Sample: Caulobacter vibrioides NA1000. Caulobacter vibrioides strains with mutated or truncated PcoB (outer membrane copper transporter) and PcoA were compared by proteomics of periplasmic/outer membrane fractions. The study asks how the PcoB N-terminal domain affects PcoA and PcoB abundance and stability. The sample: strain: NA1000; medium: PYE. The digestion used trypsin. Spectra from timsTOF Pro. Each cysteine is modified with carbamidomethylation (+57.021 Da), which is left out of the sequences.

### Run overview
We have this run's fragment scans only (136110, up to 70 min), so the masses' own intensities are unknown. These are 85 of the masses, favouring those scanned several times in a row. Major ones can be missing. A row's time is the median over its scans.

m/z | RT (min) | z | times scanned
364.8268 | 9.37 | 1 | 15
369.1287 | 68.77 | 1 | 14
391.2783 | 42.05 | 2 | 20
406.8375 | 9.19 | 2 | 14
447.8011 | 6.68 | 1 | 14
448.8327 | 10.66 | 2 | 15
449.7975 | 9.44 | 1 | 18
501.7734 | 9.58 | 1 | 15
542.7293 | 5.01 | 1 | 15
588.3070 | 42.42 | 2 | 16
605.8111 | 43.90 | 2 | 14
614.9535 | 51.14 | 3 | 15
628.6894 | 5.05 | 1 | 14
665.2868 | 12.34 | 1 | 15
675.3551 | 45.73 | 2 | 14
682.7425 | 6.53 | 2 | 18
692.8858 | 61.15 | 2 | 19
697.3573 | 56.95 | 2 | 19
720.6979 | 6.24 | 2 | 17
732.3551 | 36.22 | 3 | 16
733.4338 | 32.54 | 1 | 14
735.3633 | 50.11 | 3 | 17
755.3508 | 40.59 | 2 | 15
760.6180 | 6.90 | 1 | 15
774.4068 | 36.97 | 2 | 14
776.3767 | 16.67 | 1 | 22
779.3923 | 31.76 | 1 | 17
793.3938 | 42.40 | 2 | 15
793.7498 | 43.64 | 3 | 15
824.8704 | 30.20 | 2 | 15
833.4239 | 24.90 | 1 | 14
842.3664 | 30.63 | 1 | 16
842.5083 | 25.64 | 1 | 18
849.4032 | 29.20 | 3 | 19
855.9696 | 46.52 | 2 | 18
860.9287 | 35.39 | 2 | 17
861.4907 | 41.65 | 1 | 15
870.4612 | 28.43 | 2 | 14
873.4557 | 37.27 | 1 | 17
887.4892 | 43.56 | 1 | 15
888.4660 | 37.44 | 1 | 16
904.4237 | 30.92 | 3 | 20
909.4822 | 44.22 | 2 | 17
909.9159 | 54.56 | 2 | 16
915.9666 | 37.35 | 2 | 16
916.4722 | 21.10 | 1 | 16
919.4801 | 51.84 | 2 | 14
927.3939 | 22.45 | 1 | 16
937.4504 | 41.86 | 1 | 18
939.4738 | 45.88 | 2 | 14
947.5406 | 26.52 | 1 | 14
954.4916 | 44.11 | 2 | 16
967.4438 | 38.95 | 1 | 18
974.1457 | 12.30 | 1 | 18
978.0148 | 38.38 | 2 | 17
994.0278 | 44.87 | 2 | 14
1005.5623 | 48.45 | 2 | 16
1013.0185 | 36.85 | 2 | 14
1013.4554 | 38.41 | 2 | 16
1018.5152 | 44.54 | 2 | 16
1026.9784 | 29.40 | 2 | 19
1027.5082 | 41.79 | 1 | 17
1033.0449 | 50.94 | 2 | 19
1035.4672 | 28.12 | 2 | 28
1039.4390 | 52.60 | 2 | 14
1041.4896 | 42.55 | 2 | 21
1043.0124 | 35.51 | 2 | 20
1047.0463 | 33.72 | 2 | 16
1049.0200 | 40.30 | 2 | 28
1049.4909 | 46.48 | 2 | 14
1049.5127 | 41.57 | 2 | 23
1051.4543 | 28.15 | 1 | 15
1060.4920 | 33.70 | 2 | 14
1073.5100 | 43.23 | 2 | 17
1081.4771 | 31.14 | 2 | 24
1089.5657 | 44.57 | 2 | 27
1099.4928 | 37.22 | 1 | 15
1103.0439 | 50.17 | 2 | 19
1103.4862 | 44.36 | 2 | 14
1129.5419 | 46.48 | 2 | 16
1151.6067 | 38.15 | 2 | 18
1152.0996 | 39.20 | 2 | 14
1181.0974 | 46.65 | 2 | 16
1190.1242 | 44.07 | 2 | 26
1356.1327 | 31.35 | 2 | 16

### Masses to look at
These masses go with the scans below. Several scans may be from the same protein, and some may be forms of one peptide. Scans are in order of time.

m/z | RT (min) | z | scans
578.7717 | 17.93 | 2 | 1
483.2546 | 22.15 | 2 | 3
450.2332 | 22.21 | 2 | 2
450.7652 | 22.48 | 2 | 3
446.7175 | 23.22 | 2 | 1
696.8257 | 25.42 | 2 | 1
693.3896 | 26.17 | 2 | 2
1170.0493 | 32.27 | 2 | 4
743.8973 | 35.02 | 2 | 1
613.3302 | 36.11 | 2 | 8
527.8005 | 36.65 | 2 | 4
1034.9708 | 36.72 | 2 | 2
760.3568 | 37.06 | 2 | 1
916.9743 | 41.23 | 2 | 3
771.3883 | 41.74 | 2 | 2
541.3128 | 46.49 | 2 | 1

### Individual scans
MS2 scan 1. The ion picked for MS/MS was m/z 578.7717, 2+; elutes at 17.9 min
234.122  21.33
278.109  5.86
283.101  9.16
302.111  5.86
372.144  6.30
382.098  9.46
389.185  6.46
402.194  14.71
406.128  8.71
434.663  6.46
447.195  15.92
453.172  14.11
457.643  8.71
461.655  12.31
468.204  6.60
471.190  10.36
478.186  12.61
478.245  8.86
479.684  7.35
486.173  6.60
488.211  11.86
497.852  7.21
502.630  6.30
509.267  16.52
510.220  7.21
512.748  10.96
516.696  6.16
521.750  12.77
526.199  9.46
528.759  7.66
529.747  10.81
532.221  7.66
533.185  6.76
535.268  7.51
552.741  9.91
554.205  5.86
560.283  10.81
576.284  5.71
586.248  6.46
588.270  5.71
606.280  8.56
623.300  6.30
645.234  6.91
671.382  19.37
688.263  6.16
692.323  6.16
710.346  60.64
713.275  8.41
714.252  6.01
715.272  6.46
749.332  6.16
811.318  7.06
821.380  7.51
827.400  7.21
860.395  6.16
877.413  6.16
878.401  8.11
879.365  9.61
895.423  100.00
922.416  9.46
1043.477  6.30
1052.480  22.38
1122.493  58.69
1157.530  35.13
Assignment: NFGQSNYGAAK - 0.85; else other - 0.15
Marked peaks: {"y5": 509.267, "y7": 710.346, "y9": 895.423, "y10^2+": 521.750, "b4": 447.195, "y6-17": 606.280, "y7-18": 692.323, "y8-17": 821.380, "y9-18": 877.413, "y9-17": 878.401, "y10-18^2+": 512.748, "b3-17": 302.111, "a2": 234.122}

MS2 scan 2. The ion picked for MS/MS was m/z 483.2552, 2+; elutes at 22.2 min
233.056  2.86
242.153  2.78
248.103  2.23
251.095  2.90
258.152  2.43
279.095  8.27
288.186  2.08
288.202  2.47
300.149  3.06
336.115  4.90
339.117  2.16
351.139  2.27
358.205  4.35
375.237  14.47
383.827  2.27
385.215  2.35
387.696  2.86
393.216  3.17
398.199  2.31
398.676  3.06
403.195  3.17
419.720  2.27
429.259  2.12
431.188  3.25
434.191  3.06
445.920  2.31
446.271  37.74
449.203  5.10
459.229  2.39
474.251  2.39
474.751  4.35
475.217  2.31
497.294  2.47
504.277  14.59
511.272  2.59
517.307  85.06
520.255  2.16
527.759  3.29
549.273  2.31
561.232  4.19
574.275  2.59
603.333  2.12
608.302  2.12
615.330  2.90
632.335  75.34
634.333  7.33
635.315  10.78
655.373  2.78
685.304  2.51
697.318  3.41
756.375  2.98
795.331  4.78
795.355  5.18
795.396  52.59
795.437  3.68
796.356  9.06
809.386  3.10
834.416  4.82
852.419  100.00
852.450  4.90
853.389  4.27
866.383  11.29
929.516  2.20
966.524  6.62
Assignment: LGYDAATVR - 0.99
Marked peaks: {"y3": 375.237, "y4": 446.271, "y5": 517.307, "y6": 632.335, "y7": 795.396, "y7^2+": 398.199, "y8": 852.419, "b4": 449.203, "y3-17": 358.205, "y8-18": 834.416, "b4-18": 431.188, "precursor-18^2+": 474.251, "int. YD": 279.095}

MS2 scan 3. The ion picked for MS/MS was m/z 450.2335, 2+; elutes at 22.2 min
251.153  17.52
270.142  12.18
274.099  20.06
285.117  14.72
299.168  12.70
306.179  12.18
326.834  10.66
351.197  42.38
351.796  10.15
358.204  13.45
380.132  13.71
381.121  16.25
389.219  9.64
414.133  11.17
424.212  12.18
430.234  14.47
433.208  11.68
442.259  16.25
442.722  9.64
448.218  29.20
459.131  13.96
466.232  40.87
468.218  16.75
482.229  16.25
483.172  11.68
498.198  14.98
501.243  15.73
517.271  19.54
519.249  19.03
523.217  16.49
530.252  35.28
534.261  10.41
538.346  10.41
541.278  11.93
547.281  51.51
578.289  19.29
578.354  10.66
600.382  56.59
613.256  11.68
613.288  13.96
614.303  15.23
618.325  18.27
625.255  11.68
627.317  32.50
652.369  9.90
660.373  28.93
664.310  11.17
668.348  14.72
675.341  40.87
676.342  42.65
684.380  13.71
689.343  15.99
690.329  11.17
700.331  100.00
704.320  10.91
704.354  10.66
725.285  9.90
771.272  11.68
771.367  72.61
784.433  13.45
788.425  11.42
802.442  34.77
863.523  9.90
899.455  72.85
Assignment: KASFDFGK - 0.98
Marked peaks: {"y3": 351.197, "y4": 466.232, "y5": 613.288, "y6": 700.331, "y7": 771.367, "y4-18": 448.218, "b3-17": 270.142}

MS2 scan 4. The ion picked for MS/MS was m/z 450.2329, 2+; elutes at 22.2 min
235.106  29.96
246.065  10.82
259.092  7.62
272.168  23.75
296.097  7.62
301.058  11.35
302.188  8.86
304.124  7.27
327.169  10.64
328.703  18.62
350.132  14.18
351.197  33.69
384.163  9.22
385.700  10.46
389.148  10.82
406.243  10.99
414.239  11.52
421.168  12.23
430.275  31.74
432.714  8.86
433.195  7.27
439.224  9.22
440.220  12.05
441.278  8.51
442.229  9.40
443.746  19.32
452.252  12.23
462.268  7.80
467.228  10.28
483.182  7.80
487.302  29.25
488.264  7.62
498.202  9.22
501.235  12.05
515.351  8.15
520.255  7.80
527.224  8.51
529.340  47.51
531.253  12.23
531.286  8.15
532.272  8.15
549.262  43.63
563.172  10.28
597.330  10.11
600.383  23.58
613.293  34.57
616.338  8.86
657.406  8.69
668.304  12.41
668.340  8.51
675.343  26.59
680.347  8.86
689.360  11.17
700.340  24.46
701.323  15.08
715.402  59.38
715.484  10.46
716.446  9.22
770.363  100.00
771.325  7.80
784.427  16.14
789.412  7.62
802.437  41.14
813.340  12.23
Assignment: no confident match

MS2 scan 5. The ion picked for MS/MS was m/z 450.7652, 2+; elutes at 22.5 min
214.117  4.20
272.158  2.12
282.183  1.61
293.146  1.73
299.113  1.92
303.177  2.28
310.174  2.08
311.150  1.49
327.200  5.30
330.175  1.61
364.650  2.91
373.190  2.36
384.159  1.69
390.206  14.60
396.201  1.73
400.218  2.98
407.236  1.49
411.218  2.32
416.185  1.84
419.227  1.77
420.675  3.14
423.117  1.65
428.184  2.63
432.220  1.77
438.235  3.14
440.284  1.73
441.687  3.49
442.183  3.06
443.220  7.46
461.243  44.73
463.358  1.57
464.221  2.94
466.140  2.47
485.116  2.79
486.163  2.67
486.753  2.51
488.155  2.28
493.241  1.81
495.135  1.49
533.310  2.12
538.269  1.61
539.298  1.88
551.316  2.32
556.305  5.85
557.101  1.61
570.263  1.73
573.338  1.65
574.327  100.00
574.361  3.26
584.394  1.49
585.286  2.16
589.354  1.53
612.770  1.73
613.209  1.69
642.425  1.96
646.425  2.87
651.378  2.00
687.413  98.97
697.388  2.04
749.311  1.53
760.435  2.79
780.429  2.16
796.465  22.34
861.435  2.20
Assignment: NVILASGAR - 0.99
Marked peaks: {"y3": 303.177, "y4": 390.206, "y5": 461.243, "y6": 574.327, "y7": 687.413, "b2": 214.117, "b3": 327.200, "b4": 440.284, "b3-17": 310.174, "int. LAS": 272.158}

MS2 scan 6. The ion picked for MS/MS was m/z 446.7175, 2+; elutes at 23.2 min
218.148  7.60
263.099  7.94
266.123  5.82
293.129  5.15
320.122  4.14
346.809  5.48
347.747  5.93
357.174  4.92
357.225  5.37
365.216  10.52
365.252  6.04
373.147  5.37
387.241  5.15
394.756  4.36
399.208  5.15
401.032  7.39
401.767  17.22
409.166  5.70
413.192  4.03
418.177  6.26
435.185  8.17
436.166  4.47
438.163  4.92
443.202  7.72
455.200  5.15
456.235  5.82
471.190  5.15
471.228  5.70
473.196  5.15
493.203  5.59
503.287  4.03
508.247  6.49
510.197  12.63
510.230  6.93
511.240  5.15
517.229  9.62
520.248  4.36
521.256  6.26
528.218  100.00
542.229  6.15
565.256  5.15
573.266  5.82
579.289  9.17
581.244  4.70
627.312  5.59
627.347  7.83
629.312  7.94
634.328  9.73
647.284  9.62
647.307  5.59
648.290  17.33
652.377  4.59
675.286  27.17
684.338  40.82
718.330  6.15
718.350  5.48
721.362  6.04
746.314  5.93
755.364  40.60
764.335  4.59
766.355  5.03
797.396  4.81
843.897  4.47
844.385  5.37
Assignment: HAGFDFAK - 0.99
Marked peaks: {"y2": 218.148, "y3": 365.216, "y5": 627.312, "y6": 684.338, "y7": 755.364, "b3": 266.123, "b4": 413.192, "b5": 528.218, "b6": 675.286, "b7": 746.314, "a7": 718.330, "int. FD": 263.099, "int. GFD": 320.122}

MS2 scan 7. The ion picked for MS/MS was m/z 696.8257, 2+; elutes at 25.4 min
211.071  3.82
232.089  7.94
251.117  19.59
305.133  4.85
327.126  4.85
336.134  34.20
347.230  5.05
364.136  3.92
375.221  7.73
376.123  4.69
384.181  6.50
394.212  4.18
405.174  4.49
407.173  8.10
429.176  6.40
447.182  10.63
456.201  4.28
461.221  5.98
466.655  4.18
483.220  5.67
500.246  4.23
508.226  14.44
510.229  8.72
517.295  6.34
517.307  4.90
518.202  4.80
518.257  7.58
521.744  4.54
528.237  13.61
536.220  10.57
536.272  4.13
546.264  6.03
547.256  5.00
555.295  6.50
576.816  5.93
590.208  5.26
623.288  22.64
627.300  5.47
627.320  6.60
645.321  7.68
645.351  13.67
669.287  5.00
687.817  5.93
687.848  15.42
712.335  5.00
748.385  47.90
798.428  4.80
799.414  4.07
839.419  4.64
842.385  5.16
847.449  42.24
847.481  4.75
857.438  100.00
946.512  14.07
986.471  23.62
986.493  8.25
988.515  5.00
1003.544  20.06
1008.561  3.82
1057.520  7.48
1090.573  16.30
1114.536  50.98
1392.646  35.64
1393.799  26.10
Assignment: FMGAEPDQAAIDK - 0.99
Marked peaks: {"y3": 375.221, "y5": 517.295, "y6": 645.351, "y8": 857.438, "y9": 986.471, "y10": 1057.520, "y11": 1114.536, "y12^2+": 623.288, "b3": 336.134, "b4": 407.173, "b5": 536.220, "y8-18": 839.419, "b5-18": 518.202, "a2": 251.117, "precursor-18^2+": 687.817, "precursor": 1392.646, "int. PDQAA": 483.220}
Apparently also in the isolation window: SGSASGVVGSAADSLK, 2+, precursor 696.85. Ions: b3 232.089, y3 347.230, b6 447.182, b8 645.321, y9 847.449, y10 946.512, y12 1090.573

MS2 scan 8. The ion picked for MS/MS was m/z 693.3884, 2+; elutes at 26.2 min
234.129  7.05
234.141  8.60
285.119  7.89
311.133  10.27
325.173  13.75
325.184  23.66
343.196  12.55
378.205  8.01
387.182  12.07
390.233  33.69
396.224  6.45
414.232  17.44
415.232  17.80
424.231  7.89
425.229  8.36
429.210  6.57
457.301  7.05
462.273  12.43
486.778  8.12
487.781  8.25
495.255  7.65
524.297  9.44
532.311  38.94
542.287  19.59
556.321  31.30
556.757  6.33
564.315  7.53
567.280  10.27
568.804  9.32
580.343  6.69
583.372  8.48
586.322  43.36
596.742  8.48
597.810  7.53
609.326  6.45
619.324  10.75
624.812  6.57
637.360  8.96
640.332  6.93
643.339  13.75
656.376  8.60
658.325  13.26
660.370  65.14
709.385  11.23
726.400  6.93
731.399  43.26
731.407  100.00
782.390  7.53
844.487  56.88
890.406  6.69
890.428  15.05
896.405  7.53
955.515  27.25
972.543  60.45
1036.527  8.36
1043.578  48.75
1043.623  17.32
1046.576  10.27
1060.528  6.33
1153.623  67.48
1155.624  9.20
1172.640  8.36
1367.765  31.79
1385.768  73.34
Assignment: LTQAQLAQAAGVSK - 0.99
Marked peaks: {"y2": 234.141, "y4": 390.233, "y6": 532.311, "y7": 660.370, "y8": 731.407, "y9": 844.487, "y10": 972.543, "y10^2+": 486.778, "y11": 1043.578, "y12^2+": 586.322, "b3": 343.196, "b4": 414.232, "b5": 542.287, "b7": 726.400, "y7-17": 643.339, "y10-17": 955.515, "y12-18": 1153.623, "b3-18": 325.184, "b4-18": 396.224, "b6-18": 637.360, "b7-17": 709.385, "b11-17": 1036.527, "precursor": 1385.768, "int. TQAQ": 429.210}

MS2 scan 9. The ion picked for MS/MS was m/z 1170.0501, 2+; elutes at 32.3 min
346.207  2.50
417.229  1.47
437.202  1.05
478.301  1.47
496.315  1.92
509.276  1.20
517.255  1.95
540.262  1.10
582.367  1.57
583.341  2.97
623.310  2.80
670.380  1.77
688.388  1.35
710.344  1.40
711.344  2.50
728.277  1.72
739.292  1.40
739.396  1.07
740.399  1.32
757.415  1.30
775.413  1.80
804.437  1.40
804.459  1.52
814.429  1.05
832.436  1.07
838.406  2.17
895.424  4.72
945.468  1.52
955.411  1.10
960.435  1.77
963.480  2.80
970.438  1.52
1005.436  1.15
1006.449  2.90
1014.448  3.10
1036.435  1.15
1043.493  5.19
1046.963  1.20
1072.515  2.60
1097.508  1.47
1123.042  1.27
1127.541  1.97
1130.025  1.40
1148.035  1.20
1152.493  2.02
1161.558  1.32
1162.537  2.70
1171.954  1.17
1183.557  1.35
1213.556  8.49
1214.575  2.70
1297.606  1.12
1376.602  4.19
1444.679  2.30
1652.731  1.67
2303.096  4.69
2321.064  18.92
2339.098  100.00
Against scan 1, this peptide measures about 1182.56 Da heavier. Shared peaks include that scan's y5, y7 and y9.
Assignment: IVVTTSSSGMYGNFGQSNYGAAK - 0.99
Marked peaks: {"y4": 346.207, "y5": 509.276, "y6": 623.310, "y7": 710.344, "y8": 838.406, "y9": 895.424, "y12": 1213.556, "y13": 1376.602, "y20^2+": 1014.448, "b7": 688.388, "b8": 775.413, "b9": 832.436, "b10": 963.480, "b12": 1183.557, "b13": 1297.606, "b14": 1444.679, "y19-17^2+": 955.411, "y20-18^2+": 1005.436, "b5-18": 496.315, "b6-18": 583.341, "b7-18": 670.380, "b8-18": 757.415, "b9-18": 814.429, "b10-18": 945.468, "precursor-17^2+": 1161.558, "precursor": 2339.098}

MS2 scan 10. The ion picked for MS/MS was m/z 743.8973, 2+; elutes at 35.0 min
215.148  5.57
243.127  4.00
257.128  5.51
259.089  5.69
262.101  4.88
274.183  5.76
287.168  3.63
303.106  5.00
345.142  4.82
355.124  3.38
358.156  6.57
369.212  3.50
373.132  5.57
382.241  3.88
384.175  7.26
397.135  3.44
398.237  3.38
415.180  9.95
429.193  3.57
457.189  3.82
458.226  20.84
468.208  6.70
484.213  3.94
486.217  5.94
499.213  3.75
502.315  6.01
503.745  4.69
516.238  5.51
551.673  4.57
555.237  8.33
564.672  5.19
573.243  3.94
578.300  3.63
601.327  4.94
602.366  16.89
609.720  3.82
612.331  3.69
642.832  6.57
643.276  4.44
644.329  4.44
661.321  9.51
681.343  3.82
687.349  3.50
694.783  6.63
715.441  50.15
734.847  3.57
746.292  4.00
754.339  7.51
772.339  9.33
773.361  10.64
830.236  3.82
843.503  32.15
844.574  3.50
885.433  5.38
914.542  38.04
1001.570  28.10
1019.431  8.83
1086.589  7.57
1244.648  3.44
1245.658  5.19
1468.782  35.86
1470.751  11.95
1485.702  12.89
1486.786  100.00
Assignment: LEDGASAQLTNLVR - 0.99
Marked peaks: {"y2": 274.183, "y5": 602.366, "y6": 715.441, "y7": 843.503, "y8": 914.542, "y9": 1001.570, "y12": 1244.648, "y13^2+": 687.349, "b2": 243.127, "b3": 358.156, "b4": 415.180, "b5": 486.217, "b6": 573.243, "b8": 772.339, "b9": 885.433, "b5-18": 468.208, "b6-18": 555.237, "b8-18": 754.339, "int. EDGA": 373.132, "y12 isotope": 1245.658}

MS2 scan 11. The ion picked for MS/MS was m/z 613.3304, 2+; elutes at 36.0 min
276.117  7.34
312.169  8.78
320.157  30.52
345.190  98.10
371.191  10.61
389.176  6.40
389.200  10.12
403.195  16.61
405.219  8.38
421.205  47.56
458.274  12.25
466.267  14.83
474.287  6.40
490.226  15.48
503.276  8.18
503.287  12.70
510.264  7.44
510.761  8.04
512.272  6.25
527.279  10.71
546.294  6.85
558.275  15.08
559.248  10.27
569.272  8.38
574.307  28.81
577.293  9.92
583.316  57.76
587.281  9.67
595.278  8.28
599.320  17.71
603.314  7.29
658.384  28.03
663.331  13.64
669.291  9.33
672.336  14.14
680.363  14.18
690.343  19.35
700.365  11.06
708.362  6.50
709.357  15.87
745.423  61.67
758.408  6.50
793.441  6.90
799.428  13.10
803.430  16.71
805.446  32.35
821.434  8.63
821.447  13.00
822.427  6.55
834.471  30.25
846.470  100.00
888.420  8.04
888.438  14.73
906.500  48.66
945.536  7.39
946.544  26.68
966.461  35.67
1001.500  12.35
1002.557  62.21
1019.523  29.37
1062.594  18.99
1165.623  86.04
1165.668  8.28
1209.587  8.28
Assignment: unknown

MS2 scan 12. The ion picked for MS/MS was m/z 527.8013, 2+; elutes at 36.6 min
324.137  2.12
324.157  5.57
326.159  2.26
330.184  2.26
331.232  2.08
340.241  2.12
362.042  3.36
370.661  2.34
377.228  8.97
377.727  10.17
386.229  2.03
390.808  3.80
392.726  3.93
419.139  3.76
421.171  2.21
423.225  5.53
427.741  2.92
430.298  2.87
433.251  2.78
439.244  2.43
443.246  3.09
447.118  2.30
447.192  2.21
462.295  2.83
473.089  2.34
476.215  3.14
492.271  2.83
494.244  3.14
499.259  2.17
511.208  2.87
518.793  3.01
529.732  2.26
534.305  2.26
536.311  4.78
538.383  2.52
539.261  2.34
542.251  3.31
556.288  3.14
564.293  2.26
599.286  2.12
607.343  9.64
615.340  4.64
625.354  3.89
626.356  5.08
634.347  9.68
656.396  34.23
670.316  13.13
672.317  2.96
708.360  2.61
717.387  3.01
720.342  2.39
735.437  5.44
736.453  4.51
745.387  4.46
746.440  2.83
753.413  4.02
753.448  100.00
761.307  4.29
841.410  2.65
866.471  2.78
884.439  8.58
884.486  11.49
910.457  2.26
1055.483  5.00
Assignment: GLMPPEVLAK - 0.99
Marked peaks: {"y3": 331.232, "y4": 430.298, "y6": 656.396, "y7": 753.448, "y7^2+": 377.228, "y8": 884.486, "y7-18": 735.437, "y8-18": 866.471, "precursor-18^2+": 518.793, "int. PPE": 324.157, "int. PPEV": 423.225, "int. PPEVLA": 607.343}

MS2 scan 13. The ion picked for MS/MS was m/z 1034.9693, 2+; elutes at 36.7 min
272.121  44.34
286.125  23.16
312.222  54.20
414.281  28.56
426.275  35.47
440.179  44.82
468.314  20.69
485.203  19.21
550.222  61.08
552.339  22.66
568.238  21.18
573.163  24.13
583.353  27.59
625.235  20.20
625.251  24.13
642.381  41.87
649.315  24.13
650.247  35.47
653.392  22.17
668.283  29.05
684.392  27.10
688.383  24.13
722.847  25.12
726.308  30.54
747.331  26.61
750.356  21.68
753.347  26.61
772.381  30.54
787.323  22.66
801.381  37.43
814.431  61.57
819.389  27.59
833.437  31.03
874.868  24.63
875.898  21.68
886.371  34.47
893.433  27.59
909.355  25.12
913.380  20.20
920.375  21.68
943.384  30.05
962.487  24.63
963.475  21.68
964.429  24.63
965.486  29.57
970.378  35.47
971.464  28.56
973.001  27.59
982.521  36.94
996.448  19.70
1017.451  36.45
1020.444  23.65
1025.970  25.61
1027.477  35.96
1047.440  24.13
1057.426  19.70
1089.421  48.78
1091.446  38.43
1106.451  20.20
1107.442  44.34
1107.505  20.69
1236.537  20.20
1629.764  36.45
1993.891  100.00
Against scan 9, the neutral mass is about 270.16 Da lighter. Shared peaks include that scan's b7 and b10. Shifted by that mass: that scan's y7 to 440.179 (y4 here), y8 to 568.238 (y5 here), y9 to 625.251 (y6 here), y12 to 943.384 (y9 here), y13 to 1106.451 (y10 here).
Assignment: IVVTTSSSGMYGNFGQSNYG - 0.90
Marked peaks: {"y4": 440.179, "y5": 568.238, "y6": 625.251, "y8": 886.371, "y9": 943.384, "y10": 1106.451, "b3": 312.222, "b7": 688.383, "b10": 963.475, "b16": 1629.764, "b19": 1993.891, "y5-18": 550.222, "y10-17": 1089.421, "b6-18": 583.353, "b9-18": 814.431, "precursor-18^2+": 1025.970}

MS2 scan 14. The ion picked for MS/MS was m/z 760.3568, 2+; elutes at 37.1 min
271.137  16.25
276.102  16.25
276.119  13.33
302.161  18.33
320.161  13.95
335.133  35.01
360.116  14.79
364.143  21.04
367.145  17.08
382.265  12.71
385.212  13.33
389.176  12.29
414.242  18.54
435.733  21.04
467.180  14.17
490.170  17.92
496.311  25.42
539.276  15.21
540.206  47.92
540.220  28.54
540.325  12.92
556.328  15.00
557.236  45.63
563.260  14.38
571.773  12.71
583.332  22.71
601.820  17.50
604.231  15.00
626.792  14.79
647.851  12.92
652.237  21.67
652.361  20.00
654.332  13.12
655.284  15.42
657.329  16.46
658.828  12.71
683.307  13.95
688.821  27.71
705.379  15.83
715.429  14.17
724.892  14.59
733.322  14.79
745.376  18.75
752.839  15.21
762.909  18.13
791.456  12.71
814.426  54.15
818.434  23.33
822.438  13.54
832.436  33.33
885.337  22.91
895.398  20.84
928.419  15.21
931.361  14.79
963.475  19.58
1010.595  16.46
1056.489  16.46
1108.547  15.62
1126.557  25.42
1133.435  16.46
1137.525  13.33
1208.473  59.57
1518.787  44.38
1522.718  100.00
Assignment: IVVTTSSSGMYGNFG - 0.70; else other - 0.30
Marked peaks: {"y5": 557.236, "y12": 1208.473, "b9": 832.436, "b10": 963.475, "b11": 1126.557, "y5-17": 540.206, "b5-18": 496.311, "b6-18": 583.332, "b9-18": 814.426, "b11-18": 1108.547, "int. SGM": 276.102, "int. TSS": 276.119, "int. YGN": 335.133}

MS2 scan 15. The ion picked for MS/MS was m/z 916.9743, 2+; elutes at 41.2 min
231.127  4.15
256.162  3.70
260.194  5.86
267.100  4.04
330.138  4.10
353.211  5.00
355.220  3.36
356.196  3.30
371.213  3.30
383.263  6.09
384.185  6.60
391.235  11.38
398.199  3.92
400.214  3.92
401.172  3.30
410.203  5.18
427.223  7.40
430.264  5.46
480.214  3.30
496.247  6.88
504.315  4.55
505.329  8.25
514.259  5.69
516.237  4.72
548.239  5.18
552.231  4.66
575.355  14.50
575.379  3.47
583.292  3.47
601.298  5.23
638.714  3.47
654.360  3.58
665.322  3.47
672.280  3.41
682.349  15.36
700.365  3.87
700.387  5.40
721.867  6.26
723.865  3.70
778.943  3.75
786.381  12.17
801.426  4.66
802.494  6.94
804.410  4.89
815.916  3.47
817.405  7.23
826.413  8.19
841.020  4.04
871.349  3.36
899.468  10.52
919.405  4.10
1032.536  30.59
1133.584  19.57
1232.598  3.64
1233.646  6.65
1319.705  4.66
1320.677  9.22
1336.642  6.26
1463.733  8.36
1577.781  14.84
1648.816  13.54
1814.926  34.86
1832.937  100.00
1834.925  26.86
Assignment: AIANGSSVTDDAGVALMIK - 0.99
Marked peaks: {"y2": 260.194, "y3": 391.235, "y4": 504.315, "y5": 575.355, "y8": 802.494, "y10": 1032.536, "y11": 1133.584, "y13": 1319.705, "y15": 1463.733, "y16": 1577.781, "y17": 1648.816, "b3": 256.162, "b5": 427.223, "b6": 514.259, "b7": 601.298, "b8": 700.365, "b9": 801.426, "y15-17^2+": 723.865, "y17-18^2+": 815.916, "b5-17": 410.203, "b6-18": 496.247, "b7-18": 583.292, "b8-18": 682.349, "precursor": 1832.937, "int. ANGS": 330.138}

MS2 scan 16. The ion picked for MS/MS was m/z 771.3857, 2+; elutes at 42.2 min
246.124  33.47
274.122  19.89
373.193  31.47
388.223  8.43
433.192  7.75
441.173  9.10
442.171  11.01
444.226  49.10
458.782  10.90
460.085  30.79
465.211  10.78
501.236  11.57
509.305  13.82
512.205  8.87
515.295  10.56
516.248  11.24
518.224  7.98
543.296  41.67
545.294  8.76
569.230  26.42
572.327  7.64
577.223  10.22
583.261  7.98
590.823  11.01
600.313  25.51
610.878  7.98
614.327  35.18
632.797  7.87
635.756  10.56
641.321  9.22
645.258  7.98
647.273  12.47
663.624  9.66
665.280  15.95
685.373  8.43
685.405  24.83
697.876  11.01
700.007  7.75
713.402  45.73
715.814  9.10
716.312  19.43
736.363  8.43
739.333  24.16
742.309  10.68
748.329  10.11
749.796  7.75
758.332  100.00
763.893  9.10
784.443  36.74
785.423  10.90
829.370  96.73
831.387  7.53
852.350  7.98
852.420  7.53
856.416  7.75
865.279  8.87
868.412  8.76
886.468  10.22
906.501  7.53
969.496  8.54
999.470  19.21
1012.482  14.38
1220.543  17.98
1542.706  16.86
Assignment: CIVAVGIAPNNDGLE - 0.99
Marked peaks: {"y4": 433.192, "y7": 758.332, "y8": 829.370, "y10": 999.470, "b2": 274.122, "b3": 373.193, "b4": 444.226, "b5": 543.296, "b6": 600.313, "b7": 713.402, "b8": 784.443, "a2": 246.124, "a6": 572.327, "a7": 685.405, "int. PNND": 441.173}

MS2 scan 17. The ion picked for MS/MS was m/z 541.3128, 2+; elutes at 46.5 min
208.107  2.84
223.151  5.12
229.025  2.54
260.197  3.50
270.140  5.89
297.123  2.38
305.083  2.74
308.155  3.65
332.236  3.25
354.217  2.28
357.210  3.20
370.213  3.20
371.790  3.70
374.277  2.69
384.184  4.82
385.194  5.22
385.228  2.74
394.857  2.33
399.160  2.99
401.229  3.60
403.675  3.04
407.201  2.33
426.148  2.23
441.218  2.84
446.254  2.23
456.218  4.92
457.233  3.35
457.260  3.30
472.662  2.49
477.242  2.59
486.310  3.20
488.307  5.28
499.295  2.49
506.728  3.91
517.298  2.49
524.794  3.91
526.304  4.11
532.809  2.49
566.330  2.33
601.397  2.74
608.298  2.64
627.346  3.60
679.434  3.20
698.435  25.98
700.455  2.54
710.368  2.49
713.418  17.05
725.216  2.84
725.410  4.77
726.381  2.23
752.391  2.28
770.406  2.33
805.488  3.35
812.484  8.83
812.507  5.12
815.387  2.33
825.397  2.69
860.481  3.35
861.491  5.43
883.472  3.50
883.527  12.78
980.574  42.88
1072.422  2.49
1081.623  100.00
Assignment: TPANPLDLLK - 0.99
Marked peaks: {"y2": 260.197, "y4": 488.307, "y5": 601.397, "y6": 698.435, "y7": 812.484, "y8": 883.527, "y9": 980.574, "b3": 270.140, "b4": 384.184, "precursor-17^2+": 532.809, "precursor": 1081.623, "int. PANPLD": 608.298}

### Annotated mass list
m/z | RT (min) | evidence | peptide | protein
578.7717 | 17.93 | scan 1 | NFGQSNYGAAK | Short-chain alcohol dehydrogenase (A0A0H3C9R0)
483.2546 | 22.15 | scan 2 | LGYDAATVR | TetR-family transcriptional regulator (A0A0H3C7V1)
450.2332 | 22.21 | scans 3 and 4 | KASFDFGK | Dihydrolipoyl dehydrogenase (A0A0H3C955)
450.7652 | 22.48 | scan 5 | NVILASGAR | Dihydrolipoyl dehydrogenase (A0A0H3C955)
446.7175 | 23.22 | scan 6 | HAGFDFAK | Glutathione S-transferase (A0A0H3C9Q2)
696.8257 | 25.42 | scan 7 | FMGAEPDQAAIDK | Glutathione S-transferase (A0A0H3C9Q2)
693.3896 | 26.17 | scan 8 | LTQAQLAQAAGVSK | HTH cro/C1-type domain-containing protein (A0A0H3CAW1)
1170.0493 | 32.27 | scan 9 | IVVTTSSSGMYGNFGQSNYGAAK | Short-chain alcohol dehydrogenase (A0A0H3C9R0)
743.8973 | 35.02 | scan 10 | LEDGASAQLTNLVR | HTH cro/C1-type domain-containing protein (A0A0H3CAW1)
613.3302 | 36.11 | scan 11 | unknown | -
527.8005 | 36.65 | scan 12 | GLMPPEVLAK | Short-chain alcohol dehydrogenase (A0A0H3C9R0)
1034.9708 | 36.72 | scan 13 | IVVTTSSSGMYGNFGQSNYG | Short-chain alcohol dehydrogenase (A0A0H3C9R0)
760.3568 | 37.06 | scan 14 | IVVTTSSSGMYGNFG (uncertain) | Short-chain alcohol dehydrogenase (A0A0H3C9R0), if the peptide is right
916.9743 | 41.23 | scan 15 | AIANGSSVTDDAGVALMIK | Short-chain alcohol dehydrogenase (A0A0H3C9R0)
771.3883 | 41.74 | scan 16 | CIVAVGIAPNNDGLE | Dihydrolipoyl dehydrogenase (A0A0H3C955)
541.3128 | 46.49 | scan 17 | TPANPLDLLK | HTH cro/C1-type domain-containing protein (A0A0H3CAW1)

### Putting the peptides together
- Scans 1, 9, 12, 13 and 15: 5 peptides of Short-chain alcohol dehydrogenase (CCNA_02178, A0A0H3C9R0). These scans cover residues 68-86, 148-170 and 205-214 of its 301 residues. Scan 14 may belong here too.
- Scans 3, 5 and 16: 3 peptides of Dihydrolipoyl dehydrogenase (CCNA_01805, A0A0H3C955). These scans cover residues 75-82, 141-149 and 270-284 of its 466 residues.
- Scans 6 and 7: 2 peptides of Glutathione S-transferase (CCNA_02167, A0A0H3C9Q2). These scans cover residues 117-129 and 173-180 of its 210 residues.
- Scans 8, 10 and 17: 3 peptides of HTH cro/C1-type domain-containing protein (CCNA_02859, A0A0H3CAW1). These scans cover residues 29-42, 48-61 and 79-88 of its 119 residues.